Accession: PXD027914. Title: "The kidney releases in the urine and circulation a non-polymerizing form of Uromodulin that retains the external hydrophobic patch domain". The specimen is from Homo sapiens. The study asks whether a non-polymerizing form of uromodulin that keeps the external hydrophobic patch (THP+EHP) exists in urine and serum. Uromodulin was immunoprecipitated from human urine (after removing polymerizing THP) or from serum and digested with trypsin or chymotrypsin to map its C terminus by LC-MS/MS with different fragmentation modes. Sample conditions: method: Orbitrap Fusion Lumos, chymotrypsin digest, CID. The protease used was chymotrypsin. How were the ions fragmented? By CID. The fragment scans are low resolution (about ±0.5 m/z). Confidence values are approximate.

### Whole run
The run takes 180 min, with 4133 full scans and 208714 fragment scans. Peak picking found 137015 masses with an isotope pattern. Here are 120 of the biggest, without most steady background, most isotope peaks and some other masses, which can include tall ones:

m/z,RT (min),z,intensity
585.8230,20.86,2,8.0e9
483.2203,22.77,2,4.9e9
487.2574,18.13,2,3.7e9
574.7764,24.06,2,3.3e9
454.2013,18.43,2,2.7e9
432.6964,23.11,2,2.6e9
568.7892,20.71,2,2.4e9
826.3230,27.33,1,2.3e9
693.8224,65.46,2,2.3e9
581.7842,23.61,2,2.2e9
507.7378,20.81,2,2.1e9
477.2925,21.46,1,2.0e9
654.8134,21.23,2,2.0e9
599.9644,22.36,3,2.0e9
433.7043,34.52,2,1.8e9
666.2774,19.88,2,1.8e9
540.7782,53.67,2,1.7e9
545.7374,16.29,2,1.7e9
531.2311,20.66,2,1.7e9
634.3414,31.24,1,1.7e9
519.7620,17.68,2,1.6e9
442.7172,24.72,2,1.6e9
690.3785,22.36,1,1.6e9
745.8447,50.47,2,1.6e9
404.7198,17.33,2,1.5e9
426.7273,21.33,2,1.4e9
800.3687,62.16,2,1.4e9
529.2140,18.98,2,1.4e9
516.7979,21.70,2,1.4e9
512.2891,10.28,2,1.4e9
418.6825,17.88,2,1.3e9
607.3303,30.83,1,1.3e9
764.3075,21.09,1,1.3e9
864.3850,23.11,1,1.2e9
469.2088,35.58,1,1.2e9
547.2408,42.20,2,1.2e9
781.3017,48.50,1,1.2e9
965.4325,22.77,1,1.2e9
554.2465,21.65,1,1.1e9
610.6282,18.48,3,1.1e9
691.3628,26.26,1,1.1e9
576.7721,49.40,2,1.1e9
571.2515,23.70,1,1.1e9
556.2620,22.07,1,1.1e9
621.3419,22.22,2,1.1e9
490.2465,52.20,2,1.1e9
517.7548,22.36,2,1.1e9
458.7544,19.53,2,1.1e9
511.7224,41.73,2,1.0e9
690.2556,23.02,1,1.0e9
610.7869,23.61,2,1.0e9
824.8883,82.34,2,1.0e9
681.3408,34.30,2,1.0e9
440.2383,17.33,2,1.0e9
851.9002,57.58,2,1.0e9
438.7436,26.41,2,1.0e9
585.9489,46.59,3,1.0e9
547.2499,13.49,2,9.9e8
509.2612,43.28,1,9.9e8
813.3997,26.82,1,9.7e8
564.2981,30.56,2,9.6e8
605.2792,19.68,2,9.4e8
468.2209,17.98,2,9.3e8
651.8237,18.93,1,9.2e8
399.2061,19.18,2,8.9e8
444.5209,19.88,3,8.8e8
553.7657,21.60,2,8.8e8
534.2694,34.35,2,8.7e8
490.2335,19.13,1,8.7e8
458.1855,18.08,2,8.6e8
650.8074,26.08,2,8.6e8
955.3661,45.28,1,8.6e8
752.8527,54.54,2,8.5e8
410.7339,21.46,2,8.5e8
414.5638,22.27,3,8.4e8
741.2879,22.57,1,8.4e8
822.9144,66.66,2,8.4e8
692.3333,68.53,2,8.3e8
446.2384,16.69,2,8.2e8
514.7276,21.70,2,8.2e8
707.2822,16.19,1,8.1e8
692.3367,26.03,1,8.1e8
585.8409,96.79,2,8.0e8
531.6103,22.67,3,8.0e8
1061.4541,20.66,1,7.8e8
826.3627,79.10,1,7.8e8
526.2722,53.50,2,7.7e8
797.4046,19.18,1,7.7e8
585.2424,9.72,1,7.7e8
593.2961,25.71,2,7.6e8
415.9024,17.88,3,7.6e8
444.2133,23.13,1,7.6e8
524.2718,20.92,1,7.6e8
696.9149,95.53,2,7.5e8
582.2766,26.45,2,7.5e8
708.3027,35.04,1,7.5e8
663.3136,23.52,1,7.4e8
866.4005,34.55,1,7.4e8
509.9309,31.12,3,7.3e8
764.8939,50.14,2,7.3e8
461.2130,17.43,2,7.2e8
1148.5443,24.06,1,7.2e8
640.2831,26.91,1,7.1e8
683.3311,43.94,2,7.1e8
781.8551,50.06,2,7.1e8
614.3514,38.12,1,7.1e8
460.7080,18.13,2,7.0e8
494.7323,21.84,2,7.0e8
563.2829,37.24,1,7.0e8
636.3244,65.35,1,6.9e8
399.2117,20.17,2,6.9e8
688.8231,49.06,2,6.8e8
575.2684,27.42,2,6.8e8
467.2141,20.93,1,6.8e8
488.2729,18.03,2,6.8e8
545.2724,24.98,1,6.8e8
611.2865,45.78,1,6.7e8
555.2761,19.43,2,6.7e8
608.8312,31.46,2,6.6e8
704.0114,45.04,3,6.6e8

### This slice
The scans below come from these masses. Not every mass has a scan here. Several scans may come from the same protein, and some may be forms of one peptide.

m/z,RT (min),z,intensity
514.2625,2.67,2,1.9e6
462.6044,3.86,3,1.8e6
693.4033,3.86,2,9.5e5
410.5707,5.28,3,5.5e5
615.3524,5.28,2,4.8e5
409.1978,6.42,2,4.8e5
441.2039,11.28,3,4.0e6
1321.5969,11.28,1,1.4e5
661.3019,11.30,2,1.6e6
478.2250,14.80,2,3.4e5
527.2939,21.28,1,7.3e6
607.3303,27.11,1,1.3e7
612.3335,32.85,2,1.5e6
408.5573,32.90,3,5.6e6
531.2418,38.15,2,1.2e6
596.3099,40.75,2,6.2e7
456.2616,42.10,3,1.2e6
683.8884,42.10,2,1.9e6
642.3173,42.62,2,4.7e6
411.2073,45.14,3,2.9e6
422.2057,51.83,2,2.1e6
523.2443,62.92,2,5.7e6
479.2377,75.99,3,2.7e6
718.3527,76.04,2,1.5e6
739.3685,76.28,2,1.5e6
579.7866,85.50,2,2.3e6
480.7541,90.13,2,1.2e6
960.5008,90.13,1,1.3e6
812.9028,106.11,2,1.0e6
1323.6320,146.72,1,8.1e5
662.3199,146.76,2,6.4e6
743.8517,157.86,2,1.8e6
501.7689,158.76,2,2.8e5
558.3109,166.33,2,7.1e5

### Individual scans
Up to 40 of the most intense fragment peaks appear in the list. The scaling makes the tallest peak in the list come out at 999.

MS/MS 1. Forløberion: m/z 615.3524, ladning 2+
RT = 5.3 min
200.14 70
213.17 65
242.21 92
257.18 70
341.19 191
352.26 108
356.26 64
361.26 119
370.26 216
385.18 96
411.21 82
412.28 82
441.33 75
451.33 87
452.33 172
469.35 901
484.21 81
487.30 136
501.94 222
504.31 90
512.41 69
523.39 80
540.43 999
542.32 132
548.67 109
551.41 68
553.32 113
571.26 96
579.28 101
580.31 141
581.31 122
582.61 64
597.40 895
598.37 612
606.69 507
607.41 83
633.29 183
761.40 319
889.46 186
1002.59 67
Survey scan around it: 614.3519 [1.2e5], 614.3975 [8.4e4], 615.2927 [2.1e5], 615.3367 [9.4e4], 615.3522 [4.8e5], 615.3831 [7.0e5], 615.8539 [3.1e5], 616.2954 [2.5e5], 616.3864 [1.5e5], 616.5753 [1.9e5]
Assignment: NIIKKESNRQ
Conf.: 99%
Interpreted peaks: 200.14 -> a2; 341.19 -> b3; 441.33 -> a4; 451.33 -> b4-H2O; 452.33 -> b4-NH3; 469.35 -> b4; 487.30 -> y4-NH3; 501.94 -> y8++; 504.31 -> y4; 542.32 -> b9++; 580.31 -> b5-NH3; 597.40 -> b5; 606.69 -> prec-H2O++; 633.29 -> y5; 761.40 -> y6; 889.46 -> y7; 1002.59 -> y8

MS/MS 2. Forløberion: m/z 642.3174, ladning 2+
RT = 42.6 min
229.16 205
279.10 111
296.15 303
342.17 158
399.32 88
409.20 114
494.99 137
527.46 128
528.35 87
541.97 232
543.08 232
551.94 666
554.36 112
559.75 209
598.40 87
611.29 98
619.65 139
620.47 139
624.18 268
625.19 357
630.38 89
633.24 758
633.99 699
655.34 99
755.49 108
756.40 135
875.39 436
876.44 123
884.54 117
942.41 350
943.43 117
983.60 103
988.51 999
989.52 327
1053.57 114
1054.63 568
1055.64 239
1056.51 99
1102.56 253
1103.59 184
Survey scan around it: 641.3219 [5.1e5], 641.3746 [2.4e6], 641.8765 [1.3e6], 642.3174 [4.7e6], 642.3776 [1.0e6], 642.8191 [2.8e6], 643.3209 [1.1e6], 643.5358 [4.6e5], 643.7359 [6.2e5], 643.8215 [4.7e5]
Assignment: KVNPDTGYINY
Conf.: 99%
Interpreted peaks: 279.10 -> y2-NH3; 296.15 -> y2; 342.17 -> b3; 409.20 -> y3; 494.99 -> b9++; 551.94 -> b10++; 554.36 -> b5; 611.29 -> y5-H2O; 633.24 -> prec-H2O++; 655.34 -> b6; 875.39 -> b8; 876.44 -> b8 isotope; 942.41 -> y8; 943.43 -> y8 isotope; 988.51 -> b9; 989.52 -> b9 isotope; 1102.56 -> b10; 1103.59 -> b10 isotope

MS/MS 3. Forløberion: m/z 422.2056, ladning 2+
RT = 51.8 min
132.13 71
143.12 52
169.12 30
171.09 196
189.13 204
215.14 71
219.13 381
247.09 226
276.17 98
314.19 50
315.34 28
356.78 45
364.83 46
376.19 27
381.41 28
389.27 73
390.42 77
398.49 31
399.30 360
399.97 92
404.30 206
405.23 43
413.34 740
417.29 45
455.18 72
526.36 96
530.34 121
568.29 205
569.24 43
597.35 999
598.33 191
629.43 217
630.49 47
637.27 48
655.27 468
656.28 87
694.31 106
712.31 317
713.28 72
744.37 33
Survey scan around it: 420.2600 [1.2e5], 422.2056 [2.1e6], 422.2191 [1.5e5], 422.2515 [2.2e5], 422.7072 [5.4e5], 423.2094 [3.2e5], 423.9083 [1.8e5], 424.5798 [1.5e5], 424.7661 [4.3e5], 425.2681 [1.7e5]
Assignment: DMAHISGL
Conf.: 99%
Interpreted peaks: 132.13 -> y1; 171.09 -> y2-H2O; 189.13 -> y2; 219.13 -> a2; 247.09 -> b2; 276.17 -> y3; 364.83 -> y7++; 389.27 -> y4; 413.34 -> prec-H2O++; 455.18 -> b4; 526.36 -> y5; 568.29 -> b5; 569.24 -> b5 isotope; 597.35 -> y6; 598.33 -> y6 isotope; 637.27 -> b6-H2O; 655.27 -> b6; 656.28 -> b6 isotope; 694.31 -> b7-H2O; 712.31 -> b7; 713.28 -> b7 isotope

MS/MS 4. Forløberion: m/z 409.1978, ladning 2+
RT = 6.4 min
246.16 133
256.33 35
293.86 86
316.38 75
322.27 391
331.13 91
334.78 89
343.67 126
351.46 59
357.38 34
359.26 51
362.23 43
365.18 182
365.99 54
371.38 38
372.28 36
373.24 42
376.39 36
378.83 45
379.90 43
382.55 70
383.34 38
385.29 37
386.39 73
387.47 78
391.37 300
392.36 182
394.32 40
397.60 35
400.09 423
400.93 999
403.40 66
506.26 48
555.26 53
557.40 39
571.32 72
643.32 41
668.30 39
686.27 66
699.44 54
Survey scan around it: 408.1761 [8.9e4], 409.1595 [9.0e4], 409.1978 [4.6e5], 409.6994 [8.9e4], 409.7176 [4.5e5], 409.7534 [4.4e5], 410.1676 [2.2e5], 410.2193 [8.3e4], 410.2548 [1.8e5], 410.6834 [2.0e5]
Assignment: SSHDKML
Conf.: 99%
Interpreted peaks: 246.16 -> y2-NH3; 322.27 -> y5++; 343.67 -> b6++; 373.24 -> y3-H2O; 391.37 -> y3; 400.09 -> prec-H2O++; 506.26 -> y4; 555.26 -> b5; 643.32 -> y5; 668.30 -> b6-H2O; 686.27 -> b6

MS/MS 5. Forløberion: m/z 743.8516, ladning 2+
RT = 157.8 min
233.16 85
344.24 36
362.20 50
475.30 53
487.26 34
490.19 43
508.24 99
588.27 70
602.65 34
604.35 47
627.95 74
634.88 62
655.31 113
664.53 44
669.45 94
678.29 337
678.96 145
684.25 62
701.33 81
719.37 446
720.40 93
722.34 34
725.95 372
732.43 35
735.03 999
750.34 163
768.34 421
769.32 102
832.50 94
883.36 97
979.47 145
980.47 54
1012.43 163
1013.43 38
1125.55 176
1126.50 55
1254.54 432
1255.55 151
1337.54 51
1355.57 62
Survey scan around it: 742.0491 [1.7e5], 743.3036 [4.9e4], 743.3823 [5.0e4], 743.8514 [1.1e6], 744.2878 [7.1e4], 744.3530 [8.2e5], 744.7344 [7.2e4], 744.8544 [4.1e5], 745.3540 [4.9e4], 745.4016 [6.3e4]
Assignment: YGGTEFIDELETL
Conf.: 99%
Interpreted peaks: 233.16 -> y2; 344.24 -> y3-H2O; 362.20 -> y3; 475.30 -> y4; 490.19 -> b5-H2O; 508.24 -> b5; 604.35 -> y5; 655.31 -> b6; 701.33 -> y6-H2O; 719.37 -> y6; 720.40 -> y6 isotope; 735.03 -> prec-H2O++; 750.34 -> b7-H2O; 768.34 -> b7; 769.32 -> b7 isotope; 832.50 -> y7; 883.36 -> b8; 979.47 -> y8; 980.47 -> y8 isotope; 1012.43 -> b9; 1013.43 -> b9 isotope; 1125.55 -> b10; 1126.50 -> b10 isotope; 1254.54 -> b11; 1255.55 -> b11 isotope; 1337.54 -> b12-H2O; 1355.57 -> b12

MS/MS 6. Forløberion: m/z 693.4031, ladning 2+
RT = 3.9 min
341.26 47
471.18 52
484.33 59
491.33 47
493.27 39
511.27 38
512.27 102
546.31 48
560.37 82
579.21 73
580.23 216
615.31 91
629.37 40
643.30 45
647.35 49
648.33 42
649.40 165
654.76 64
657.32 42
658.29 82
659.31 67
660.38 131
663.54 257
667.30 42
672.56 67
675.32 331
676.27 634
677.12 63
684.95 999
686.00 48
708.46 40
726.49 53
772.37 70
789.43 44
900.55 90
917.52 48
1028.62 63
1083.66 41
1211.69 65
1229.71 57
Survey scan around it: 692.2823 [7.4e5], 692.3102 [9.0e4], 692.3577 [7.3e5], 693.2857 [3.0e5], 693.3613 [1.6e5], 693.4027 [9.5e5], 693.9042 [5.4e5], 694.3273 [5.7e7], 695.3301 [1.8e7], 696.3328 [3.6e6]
Compared with scan 1, this peptide measures about 156.10 Da heavier. The peaks in common include scan 1's b3. Shifted by that mass: scan 1's y4 to 660.38 (y5 here), y5 to 789.43 (y6 here), y6 to 917.52 (y7 here).
Assignment: NIIKKESNRQR
Conf.: 99%
Interpreted peaks: 341.26 -> b3; 580.23 -> y9++ or b5-NH3; 643.30 -> y5-NH3; 660.38 -> y5; 708.46 -> b6-H2O; 726.49 -> b6; 772.37 -> y6-NH3; 789.43 -> y6; 900.55 -> y7-NH3; 917.52 -> y7; 1028.62 -> y8-NH3; 1083.66 -> b9; 1211.69 -> b10

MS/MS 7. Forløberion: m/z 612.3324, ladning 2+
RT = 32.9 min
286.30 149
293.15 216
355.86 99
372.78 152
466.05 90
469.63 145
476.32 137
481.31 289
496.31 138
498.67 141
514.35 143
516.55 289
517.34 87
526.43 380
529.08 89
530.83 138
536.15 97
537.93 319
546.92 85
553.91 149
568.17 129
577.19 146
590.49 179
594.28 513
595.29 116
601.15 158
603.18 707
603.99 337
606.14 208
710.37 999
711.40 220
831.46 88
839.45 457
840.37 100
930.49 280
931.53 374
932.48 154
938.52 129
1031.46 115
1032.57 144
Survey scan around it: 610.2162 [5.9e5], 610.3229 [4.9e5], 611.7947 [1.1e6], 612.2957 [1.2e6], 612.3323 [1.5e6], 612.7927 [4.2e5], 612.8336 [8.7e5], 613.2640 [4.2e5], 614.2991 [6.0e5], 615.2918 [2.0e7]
Assignment: TALVEPHGRIM
Conf.: 99%
Interpreted peaks: 286.30 -> b3; 355.86 -> y6++; 476.32 -> y4; 496.31 -> b5-H2O; 514.35 -> b5; 526.43 -> y9++; 537.93 -> b10++; 603.18 -> prec-H2O++; 710.37 -> y6; 711.40 -> y6 isotope; 839.45 -> y7; 840.37 -> y7 isotope; 938.52 -> y8

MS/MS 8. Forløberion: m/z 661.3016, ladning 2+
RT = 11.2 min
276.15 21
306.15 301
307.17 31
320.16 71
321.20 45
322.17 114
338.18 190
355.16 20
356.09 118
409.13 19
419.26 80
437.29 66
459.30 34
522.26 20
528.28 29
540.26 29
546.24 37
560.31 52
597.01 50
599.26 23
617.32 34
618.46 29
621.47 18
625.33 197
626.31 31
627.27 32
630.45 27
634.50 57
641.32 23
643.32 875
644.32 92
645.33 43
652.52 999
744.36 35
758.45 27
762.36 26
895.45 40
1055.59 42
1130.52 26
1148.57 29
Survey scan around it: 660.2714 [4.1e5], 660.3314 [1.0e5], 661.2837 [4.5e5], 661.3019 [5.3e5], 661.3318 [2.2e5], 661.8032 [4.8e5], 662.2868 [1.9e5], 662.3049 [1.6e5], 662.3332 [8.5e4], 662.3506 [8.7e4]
Assignment: EHC(+57.02)HVVTTTTH
Conf.: 99%
Interpreted peaks: 409.13 -> b3-H2O; 459.30 -> y4; 528.28 -> y9++; 546.24 -> b4-H2O; 560.31 -> y5; 597.01 -> y10++; 641.32 -> y6-H2O; 652.52 -> prec-H2O++; 744.36 -> b6-H2O; 758.45 -> y7; 762.36 -> b6; 895.45 -> y8; 1055.59 -> y9; 1148.57 -> b10-H2O

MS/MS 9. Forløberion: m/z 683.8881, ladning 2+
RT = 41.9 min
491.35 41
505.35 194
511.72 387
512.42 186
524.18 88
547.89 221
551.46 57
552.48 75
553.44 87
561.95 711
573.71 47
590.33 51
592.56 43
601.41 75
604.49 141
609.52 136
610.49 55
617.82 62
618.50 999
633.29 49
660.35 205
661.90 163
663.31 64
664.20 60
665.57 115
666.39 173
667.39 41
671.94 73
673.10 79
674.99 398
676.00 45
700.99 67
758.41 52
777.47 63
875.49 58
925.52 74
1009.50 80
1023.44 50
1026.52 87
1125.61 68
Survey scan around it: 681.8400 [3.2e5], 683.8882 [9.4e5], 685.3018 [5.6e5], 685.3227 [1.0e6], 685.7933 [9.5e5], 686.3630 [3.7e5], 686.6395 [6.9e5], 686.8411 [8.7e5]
Assignment: KIVTGGSDNHLIL
Conf.: 99%
Interpreted peaks: 561.95 -> b11++; 609.52 -> y5; 610.49 -> y5 isotope; 618.50 -> b12++; 674.99 -> prec-H2O++; 758.41 -> b8; 925.52 -> y9; 1026.52 -> y10; 1125.61 -> y11

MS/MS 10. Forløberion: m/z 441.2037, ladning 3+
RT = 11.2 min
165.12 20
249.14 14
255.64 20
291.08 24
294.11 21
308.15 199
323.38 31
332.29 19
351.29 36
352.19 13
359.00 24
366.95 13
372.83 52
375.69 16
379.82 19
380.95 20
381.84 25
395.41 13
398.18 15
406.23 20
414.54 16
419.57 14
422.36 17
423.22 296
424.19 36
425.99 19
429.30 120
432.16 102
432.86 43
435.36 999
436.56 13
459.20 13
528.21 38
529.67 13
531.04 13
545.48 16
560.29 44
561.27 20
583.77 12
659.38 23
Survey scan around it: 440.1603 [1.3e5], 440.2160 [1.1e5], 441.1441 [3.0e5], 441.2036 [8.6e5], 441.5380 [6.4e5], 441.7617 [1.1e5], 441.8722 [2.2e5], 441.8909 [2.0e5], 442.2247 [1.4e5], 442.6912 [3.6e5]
Assignment: EHC(+57.02)HVVTTTTH
Conf.: 99%
Interpreted peaks: 372.83 -> b6-H2O++; 381.84 -> b6++; 423.22 -> b7-H2O++; 432.16 -> b7++; 435.36 -> prec-H2O+++; 528.21 -> y9++; 560.29 -> y5; 561.27 -> y5 isotope; 659.38 -> y6

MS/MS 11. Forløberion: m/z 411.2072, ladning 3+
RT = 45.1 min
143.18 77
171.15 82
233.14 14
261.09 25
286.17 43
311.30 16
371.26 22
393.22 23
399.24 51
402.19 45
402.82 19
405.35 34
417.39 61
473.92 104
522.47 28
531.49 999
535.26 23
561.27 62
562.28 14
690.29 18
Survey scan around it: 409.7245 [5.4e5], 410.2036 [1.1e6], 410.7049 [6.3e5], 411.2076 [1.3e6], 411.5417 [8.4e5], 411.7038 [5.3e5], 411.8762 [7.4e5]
Assignment: GLDLPDGGHLTH
Conf.: 90%
Interpreted peaks: 143.18 -> a2; 171.15 -> b2; 286.17 -> b3; 371.26 -> a4; 399.24 -> b4; 405.35 -> prec-H2O+++; 417.39 -> y8++; 473.92 -> y9++; 522.47 -> y10-H2O++; 531.49 -> y10++

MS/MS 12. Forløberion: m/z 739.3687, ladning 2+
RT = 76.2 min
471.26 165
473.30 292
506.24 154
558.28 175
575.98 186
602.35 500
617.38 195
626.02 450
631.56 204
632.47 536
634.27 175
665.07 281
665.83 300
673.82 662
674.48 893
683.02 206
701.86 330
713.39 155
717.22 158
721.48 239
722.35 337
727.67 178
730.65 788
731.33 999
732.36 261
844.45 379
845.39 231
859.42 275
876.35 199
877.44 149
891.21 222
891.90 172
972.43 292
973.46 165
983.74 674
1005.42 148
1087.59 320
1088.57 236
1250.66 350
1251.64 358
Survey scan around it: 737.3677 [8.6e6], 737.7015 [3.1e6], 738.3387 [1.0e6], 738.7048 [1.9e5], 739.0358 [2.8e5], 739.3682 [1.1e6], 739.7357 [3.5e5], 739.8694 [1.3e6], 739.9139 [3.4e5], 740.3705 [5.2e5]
Assignment: INYDQLEENARL
Conf.: 99%
Interpreted peaks: 473.30 -> y4; 506.24 -> b4; 602.35 -> y5; 626.02 -> y10++; 634.27 -> b5; 673.82 -> b11++ or y11-H2O++; 683.02 -> y11++; 713.39 -> y6-H2O; 730.65 -> prec-H2O++; 731.33 -> y6; 732.36 -> y6 isotope; 844.45 -> y7; 845.39 -> y7 isotope; 859.42 -> b7-NH3; 876.35 -> b7; 972.43 -> y8; 973.46 -> y8 isotope; 1005.42 -> b8; 1087.59 -> y9; 1088.57 -> y9 isotope; 1250.66 -> y10

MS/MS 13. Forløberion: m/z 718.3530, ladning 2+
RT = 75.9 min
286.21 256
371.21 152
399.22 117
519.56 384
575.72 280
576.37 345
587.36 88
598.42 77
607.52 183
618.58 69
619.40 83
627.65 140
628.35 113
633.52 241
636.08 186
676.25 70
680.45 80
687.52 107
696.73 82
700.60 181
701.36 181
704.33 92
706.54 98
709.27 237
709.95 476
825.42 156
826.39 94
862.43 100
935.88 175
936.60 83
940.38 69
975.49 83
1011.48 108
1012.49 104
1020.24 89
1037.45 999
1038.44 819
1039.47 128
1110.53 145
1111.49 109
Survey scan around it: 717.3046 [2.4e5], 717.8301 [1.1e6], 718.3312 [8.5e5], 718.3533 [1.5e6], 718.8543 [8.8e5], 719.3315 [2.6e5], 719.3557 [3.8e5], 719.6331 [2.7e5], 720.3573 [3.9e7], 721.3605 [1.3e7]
Relative to scan 11, the neutral mass is about 204.09 Da heavier. Shared peaks include scan 11's b3 and b4. Shifted by that mass, divided by the ion's charge: scan 11's y8++ to 519.56 (y10++ here), y9++ to 575.72 (y11++ here), y10++ to 633.52 (y12++ here).
Assignment: GLDLPDGGHLTHGF
Conf.: 99%
Interpreted peaks: 286.21 -> b3; 371.21 -> a4; 399.22 -> b4; 519.56 -> y10++; 575.72 -> y11++; 598.42 -> b12-H2O++; 607.52 -> b12++; 633.52 -> y12++; 709.27 -> prec-H2O++; 825.42 -> y8; 826.39 -> y8 isotope; 862.43 -> b9; 940.38 -> y9; 975.49 -> b10; 1037.45 -> y10; 1038.44 -> y10 isotope

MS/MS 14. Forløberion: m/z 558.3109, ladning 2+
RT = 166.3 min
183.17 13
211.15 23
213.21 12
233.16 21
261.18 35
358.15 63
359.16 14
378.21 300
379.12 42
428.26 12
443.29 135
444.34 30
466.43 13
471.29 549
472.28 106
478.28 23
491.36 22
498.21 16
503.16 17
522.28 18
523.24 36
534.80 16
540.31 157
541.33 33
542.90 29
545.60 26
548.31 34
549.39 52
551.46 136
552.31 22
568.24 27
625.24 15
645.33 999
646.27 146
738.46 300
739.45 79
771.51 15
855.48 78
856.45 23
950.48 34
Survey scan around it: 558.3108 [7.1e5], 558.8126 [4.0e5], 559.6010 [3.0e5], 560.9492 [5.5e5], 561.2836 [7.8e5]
Assignment: LFPLPGLPDF
Conf.: 99%
Interpreted peaks: 233.16 -> a2; 261.18 -> b2; 358.15 -> b3; 359.16 -> b3 isotope; 378.21 -> y3; 379.12 -> y3 isotope; 443.29 -> a4; 471.29 -> b4; 472.28 -> b4 isotope; 491.36 -> y4; 540.31 -> a5; 548.31 -> y5; 549.39 -> prec-H2O++; 568.24 -> b5; 645.33 -> y6; 646.27 -> y6 isotope; 738.46 -> b7; 739.45 -> b7 isotope; 855.48 -> y8; 856.45 -> y8 isotope; 950.48 -> b9

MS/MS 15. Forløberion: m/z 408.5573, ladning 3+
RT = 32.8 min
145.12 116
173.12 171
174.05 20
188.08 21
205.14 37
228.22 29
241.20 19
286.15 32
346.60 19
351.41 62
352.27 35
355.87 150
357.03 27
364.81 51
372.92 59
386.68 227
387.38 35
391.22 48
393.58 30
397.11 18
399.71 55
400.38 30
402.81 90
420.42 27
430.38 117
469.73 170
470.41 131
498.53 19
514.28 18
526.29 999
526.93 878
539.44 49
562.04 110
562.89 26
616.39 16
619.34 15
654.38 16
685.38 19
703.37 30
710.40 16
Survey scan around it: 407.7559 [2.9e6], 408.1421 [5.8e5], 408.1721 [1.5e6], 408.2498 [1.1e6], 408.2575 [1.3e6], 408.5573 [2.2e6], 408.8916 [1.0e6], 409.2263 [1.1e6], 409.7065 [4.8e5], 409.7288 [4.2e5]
The same neutral mass as scan 7, at another charge and at about the same time. Recurring here: that scan's b3, b5, y6, y6++ and y9++.
Assignment: TALVEPHGRIM
Conf.: 99%
Interpreted peaks: 145.12 -> a2; 173.12 -> b2; 286.15 -> b3; 355.87 -> y6++; 402.81 -> prec-H2O+++; 420.42 -> y7++; 469.73 -> y8++; 514.28 -> b5; 526.29 -> y9++; 562.04 -> y10++; 710.40 -> y6

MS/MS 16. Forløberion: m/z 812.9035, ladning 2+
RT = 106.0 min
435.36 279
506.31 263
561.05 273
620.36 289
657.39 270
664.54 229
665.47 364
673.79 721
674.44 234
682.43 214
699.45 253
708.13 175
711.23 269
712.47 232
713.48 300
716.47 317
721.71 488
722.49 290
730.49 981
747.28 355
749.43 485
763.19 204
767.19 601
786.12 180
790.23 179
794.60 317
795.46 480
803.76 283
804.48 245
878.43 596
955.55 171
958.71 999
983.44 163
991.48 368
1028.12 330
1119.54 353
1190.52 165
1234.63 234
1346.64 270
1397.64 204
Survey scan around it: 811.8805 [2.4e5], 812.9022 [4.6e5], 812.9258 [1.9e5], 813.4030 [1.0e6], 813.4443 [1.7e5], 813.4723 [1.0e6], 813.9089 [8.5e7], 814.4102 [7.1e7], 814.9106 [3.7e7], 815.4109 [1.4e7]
Against scan 12, this peptide measures about 147.07 Da heavier. Shifted by that mass: scan 12's y4 to 620.36 (y5 here), y5 to 749.43 (y6 here), y6 to 878.43 (y7 here), y7 to 991.48 (y8 here), y9 to 1234.63 (y10 here).
Assignment: INYDQLEENARLF
Conf.: 99%
Interpreted peaks: 435.36 -> y3; 506.31 -> y4 or b4; 620.36 -> y5; 673.79 -> b11++; 699.45 -> y11++; 730.49 -> b12++; 749.43 -> y6; 803.76 -> prec-H2O++; 878.43 -> y7; 991.48 -> y8; 1119.54 -> y9 or b9; 1190.52 -> b10; 1234.63 -> y10; 1346.64 -> b11; 1397.64 -> y11

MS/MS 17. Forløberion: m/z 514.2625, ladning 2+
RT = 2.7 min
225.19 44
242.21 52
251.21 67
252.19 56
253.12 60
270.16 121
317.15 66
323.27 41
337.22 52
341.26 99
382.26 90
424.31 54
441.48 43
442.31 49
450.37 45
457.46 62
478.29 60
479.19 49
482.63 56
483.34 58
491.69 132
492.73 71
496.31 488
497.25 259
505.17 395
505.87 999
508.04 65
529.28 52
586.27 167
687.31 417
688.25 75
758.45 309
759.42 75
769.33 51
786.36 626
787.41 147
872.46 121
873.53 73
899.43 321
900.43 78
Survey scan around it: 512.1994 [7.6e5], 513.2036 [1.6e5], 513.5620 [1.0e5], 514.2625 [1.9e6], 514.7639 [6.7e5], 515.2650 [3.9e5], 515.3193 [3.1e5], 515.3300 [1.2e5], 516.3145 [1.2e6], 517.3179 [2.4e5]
Against scan 9, the neutral mass is about 339.25 Da lighter. Recurring here: scan 9's b8. Shifted by that mass: that scan's y5 to 270.16 (y2 here), y9 to 586.27 (y6 here), y10 to 687.31 (y7 here), y11 to 786.36 (y8 here).
Assignment: KIVTGGSDNH
Conf.: 99%
Interpreted peaks: 225.19 -> b2-NH3; 242.21 -> b2; 253.12 -> y2-NH3; 270.16 -> y2; 323.27 -> b3-H2O; 341.26 -> b3; 424.31 -> b4-H2O; 442.31 -> b4; 450.37 -> y9++; 505.17 -> prec-H2O++; 529.28 -> y5; 586.27 -> y6; 687.31 -> y7; 688.25 -> y7 isotope; 758.45 -> b8; 759.42 -> b8 isotope; 769.33 -> y8-NH3; 786.36 -> y8; 787.41 -> y8 isotope; 872.46 -> b9; 873.53 -> b9 isotope; 899.43 -> y9; 900.43 -> y9 isotope

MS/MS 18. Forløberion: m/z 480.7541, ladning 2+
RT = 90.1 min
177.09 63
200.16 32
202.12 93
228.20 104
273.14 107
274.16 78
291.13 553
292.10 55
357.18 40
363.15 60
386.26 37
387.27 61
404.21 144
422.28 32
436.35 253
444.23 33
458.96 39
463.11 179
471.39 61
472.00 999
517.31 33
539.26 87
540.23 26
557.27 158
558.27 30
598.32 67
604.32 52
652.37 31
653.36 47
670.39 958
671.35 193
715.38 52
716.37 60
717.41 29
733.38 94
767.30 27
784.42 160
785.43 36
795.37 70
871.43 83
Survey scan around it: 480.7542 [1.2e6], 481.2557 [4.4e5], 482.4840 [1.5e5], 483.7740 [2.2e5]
Assignment: NLESLINSA
Conf.: 99%
Interpreted peaks: 177.09 -> y2; 200.16 -> a2; 228.20 -> b2; 273.14 -> y3-H2O; 291.13 -> y3; 357.18 -> b3; 386.26 -> y4-H2O; 387.27 -> y4-NH3; 404.21 -> y4; 444.23 -> b4; 472.00 -> prec-H2O++; 517.31 -> y5; 539.26 -> b5-H2O; 557.27 -> b5; 558.27 -> b5 isotope; 604.32 -> y6; 652.37 -> b6-H2O; 653.36 -> b6-NH3; 670.39 -> b6; 671.35 -> b6 isotope; 715.38 -> y7-H2O; 716.37 -> y7-NH3; 717.41 -> y7-NH3 isotope; 733.38 -> y7; 767.30 -> b7-NH3; 784.42 -> b7; 785.43 -> b7 isotope; 871.43 -> b8

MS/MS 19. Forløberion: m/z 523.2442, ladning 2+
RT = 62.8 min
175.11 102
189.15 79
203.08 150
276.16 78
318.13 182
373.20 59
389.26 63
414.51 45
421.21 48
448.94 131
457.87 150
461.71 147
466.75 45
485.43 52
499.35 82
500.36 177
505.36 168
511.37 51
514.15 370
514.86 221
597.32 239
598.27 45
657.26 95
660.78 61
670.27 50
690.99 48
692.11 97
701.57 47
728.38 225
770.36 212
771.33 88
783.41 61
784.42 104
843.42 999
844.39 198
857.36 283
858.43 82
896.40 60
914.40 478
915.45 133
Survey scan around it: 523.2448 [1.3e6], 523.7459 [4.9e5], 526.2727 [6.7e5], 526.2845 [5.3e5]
Compared with scan 3, this peptide measures about 202.08 Da heavier. The peaks in common include that scan's y2, y3, y4 and y6. Shifted by that mass: that scan's b4 to 657.26 (b6 here), b5 to 770.36 (b7 here), b6 to 857.36 (b8 here), y5 to 728.38 (y7 here).
Assignment: MADMAHISGL
Conf.: 99%
Interpreted peaks: 175.11 -> a2; 189.15 -> y2; 203.08 -> b2; 276.16 -> y3; 318.13 -> b3; 389.26 -> y4; 421.21 -> a4; 457.87 -> y9++ or b9++; 514.15 -> prec-H2O++; 597.32 -> y6; 598.27 -> y6 isotope; 657.26 -> b6; 728.38 -> y7; 770.36 -> b7; 771.33 -> b7 isotope; 843.42 -> y8; 844.39 -> y8 isotope; 857.36 -> b8; 858.43 -> b8 isotope; 914.40 -> y9 or b9

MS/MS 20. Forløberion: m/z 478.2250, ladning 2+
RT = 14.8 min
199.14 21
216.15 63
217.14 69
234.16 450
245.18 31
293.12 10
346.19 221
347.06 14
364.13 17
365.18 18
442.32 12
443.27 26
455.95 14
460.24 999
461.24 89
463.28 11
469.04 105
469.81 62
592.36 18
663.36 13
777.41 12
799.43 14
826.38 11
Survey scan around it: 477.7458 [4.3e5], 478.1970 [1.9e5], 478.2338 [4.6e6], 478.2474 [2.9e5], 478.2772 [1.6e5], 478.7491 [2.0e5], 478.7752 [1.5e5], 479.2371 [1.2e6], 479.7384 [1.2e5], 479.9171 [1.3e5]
Assignment: QHQVVANC(+57.02)
Conf.: 90%
Interpreted peaks: 293.12 -> y2; 346.19 -> y3-H2O; 364.13 -> y3; 469.04 -> prec-H2O++; 592.36 -> b5; 663.36 -> b6; 777.41 -> b7

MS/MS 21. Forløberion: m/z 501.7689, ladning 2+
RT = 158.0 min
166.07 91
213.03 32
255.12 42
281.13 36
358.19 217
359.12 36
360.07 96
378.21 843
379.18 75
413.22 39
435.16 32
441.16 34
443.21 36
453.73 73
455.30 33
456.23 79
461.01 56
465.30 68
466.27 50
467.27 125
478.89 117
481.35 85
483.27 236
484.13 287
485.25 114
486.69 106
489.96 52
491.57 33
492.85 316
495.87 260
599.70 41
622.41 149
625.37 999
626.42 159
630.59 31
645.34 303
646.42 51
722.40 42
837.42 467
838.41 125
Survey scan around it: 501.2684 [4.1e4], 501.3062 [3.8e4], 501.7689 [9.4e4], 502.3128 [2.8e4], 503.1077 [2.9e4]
Relative to scan 14, this peptide measures about 113.08 Da lighter. Shared peaks include that scan's y3 and y6. Moved by the same mass: that scan's b4 to 358.19 (b3 here), b5 to 455.30 (b4 here), b7 to 625.37 (b6 here), b9 to 837.42 (b8 here).
Assignment: FPLPGLPDF
Conf.: 99%
Interpreted peaks: 166.07 -> y1; 281.13 -> y2; 358.19 -> b3; 359.12 -> b3 isotope; 360.07 -> y3-H2O; 378.21 -> y3; 379.18 -> y3 isotope; 455.30 -> b4; 492.85 -> prec-H2O++; 625.37 -> b6; 626.42 -> b6 isotope; 645.34 -> y6; 646.42 -> y6 isotope; 722.40 -> b7; 837.42 -> b8; 838.41 -> b8 isotope

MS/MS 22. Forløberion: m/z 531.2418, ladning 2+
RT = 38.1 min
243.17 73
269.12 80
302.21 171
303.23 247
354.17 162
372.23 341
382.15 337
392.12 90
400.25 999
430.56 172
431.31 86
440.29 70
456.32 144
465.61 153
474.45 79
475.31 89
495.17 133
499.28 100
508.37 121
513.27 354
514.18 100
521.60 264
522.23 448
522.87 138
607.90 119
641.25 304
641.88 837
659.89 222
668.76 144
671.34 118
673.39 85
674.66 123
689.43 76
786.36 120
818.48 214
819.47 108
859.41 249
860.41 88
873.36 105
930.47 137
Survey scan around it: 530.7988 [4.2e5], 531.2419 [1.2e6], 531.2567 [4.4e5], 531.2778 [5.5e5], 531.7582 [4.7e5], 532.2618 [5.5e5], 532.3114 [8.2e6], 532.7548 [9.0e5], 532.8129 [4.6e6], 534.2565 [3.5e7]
Against scan 19, this peptide measures about 16.00 Da heavier. Moved by the same mass: scan 19's b6 to 673.39, b7 to 786.36, b8 to 873.36, y8 to 859.41.
Assignment: MADM(+15.99)AHISGL
Conf.: 98%
Interpreted peaks: 508.37 -> y5-H2O; 522.23 -> prec-H2O++; 673.39 -> b6; 786.36 -> b7; 859.41 -> y8; 860.41 -> y8 isotope; 873.36 -> b8; 930.47 -> y9

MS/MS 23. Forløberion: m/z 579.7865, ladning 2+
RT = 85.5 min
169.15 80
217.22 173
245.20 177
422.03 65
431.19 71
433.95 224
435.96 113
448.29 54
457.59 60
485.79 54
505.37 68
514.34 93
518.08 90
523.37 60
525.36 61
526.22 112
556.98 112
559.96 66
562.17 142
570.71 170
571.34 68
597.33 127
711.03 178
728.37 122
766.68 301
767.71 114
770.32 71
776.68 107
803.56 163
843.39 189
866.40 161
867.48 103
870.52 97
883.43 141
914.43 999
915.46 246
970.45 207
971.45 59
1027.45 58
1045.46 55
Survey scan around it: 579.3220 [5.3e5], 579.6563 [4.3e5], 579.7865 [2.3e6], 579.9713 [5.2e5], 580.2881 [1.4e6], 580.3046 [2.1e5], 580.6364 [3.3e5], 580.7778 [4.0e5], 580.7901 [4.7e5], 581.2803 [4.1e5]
Compared with scan 19, this peptide measures about 113.08 Da heavier. Recurring here: that scan's y6, y7 and y8. Shifted by that mass: that scan's b3 to 431.19 (b4 here), b6 to 770.32 (b7 here), b7 to 883.43 (b8 here), b8 to 970.45 (b9 here).
Assignment: LMADMAHISGL
Conf.: 99%
Interpreted peaks: 217.22 -> a2; 245.20 -> b2; 431.19 -> b4; 457.59 -> y9++; 485.79 -> b9++; 514.34 -> b10++ or y10-H2O++; 523.37 -> y10++; 526.22 -> y5; 562.17 -> b5; 570.71 -> prec-H2O++; 597.33 -> y6; 728.37 -> y7; 770.32 -> b7; 843.39 -> y8; 883.43 -> b8; 914.43 -> y9; 915.46 -> y9 isotope; 970.45 -> b9; 971.45 -> b9 isotope; 1045.46 -> y10

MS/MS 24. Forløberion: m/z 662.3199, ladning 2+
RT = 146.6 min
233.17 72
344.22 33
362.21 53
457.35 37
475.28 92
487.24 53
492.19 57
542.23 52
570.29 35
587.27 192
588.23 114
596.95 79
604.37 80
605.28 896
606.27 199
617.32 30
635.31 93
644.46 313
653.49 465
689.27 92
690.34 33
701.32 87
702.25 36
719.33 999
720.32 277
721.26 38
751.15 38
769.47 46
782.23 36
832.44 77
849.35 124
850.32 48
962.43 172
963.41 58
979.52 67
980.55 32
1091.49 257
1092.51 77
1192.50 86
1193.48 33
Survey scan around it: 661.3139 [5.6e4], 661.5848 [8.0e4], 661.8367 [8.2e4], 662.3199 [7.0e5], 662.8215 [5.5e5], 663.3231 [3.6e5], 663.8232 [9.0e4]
Relative to scan 5, the neutral mass is about 163.06 Da lighter. Shared peaks include that scan's y2, y3, y4, y5, y6, y7 and y8. Moved by the same mass: scan 5's b6 to 492.19 (b5 here), b7 to 605.28 (b6 here), b9 to 849.35 (b8 here), b10 to 962.43 (b9 here), b11 to 1091.49 (b10 here).
Assignment: GGTEFIDELETL
Conf.: 99%
Interpreted peaks: 233.17 -> y2; 344.22 -> y3-H2O; 362.21 -> y3; 457.35 -> y4-H2O; 475.28 -> y4; 492.19 -> b5; 587.27 -> b6-H2O; 604.37 -> y5; 605.28 -> b6; 606.27 -> b6 isotope; 653.49 -> prec-H2O++; 701.32 -> y6-H2O; 719.33 -> y6; 832.44 -> y7; 849.35 -> b8; 850.32 -> b8 isotope; 962.43 -> b9; 963.41 -> b9 isotope; 979.52 -> y8; 980.55 -> y8 isotope; 1091.49 -> b10; 1092.51 -> b10 isotope; 1192.50 -> b11; 1193.48 -> b11 isotope

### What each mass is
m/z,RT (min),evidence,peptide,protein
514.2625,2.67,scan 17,KIVTGGSDNH,SHMT1
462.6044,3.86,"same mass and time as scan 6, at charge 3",NIIKKESNRQR,SHMT1
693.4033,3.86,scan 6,NIIKKESNRQR,SHMT1
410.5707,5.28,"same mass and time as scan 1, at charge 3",NIIKKESNRQ,SHMT1
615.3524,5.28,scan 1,NIIKKESNRQ,SHMT1
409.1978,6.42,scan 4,SSHDKML,SHMT1
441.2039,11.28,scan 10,EHC(+57.02)HVVTTTTH,SHMT1
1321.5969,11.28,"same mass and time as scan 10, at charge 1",EHC(+57.02)HVVTTTTH,SHMT1
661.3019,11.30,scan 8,EHC(+57.02)HVVTTTTH,SHMT1
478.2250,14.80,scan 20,QHQVVANC(+57.02),SHMT1
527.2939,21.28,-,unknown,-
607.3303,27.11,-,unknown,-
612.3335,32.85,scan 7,TALVEPHGRIM,SHMT1
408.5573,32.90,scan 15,TALVEPHGRIM,SHMT1
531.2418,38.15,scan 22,MADM(+15.99)AHISGL,SHMT1
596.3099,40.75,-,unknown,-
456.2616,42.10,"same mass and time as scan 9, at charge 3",KIVTGGSDNHLIL,SHMT1
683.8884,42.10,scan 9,KIVTGGSDNHLIL,SHMT1
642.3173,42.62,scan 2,KVNPDTGYINY,SHMT1
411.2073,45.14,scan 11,GLDLPDGGHLTH,SHMT1 (or a close relative)
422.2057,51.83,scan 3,DMAHISGL,SHMT1 (or a close relative)
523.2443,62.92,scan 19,MADMAHISGL,SHMT1
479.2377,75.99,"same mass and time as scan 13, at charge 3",GLDLPDGGHLTHGF,SHMT1
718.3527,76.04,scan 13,GLDLPDGGHLTHGF,SHMT1
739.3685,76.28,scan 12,INYDQLEENARL,SHMT1
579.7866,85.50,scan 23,LMADMAHISGL,SHMT1
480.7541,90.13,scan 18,NLESLINSA,SHMT1
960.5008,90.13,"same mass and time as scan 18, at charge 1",NLESLINSA,SHMT1
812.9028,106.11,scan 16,INYDQLEENARLF,SHMT1
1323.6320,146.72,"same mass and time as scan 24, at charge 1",GGTEFIDELETL,SHMT1
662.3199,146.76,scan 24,GGTEFIDELETL,SHMT1
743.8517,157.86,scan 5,YGGTEFIDELETL,SHMT1
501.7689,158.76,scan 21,FPLPGLPDF,SHMT1
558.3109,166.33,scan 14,LFPLPGLPDF,SHMT1

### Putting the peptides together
- Scans 1, 2, 3, 4, 5, 6, 7, 8, 9, 10, 11, 12, 13, 14, 15, 16, 17, 18, 19, 20, 21, 22, 23 and 24: 21 peptides of Serine hydroxymethyltransferase, cytosolic (SHMT1, P34896). These scans cover residues 16-22, 35-45, 83-95, 129-153, 173-193, 225-235, 246-256, 287-295, 328-335, 348-360 and 474-483 of its 483 residues. 2 of the peptides could also come from a close relative.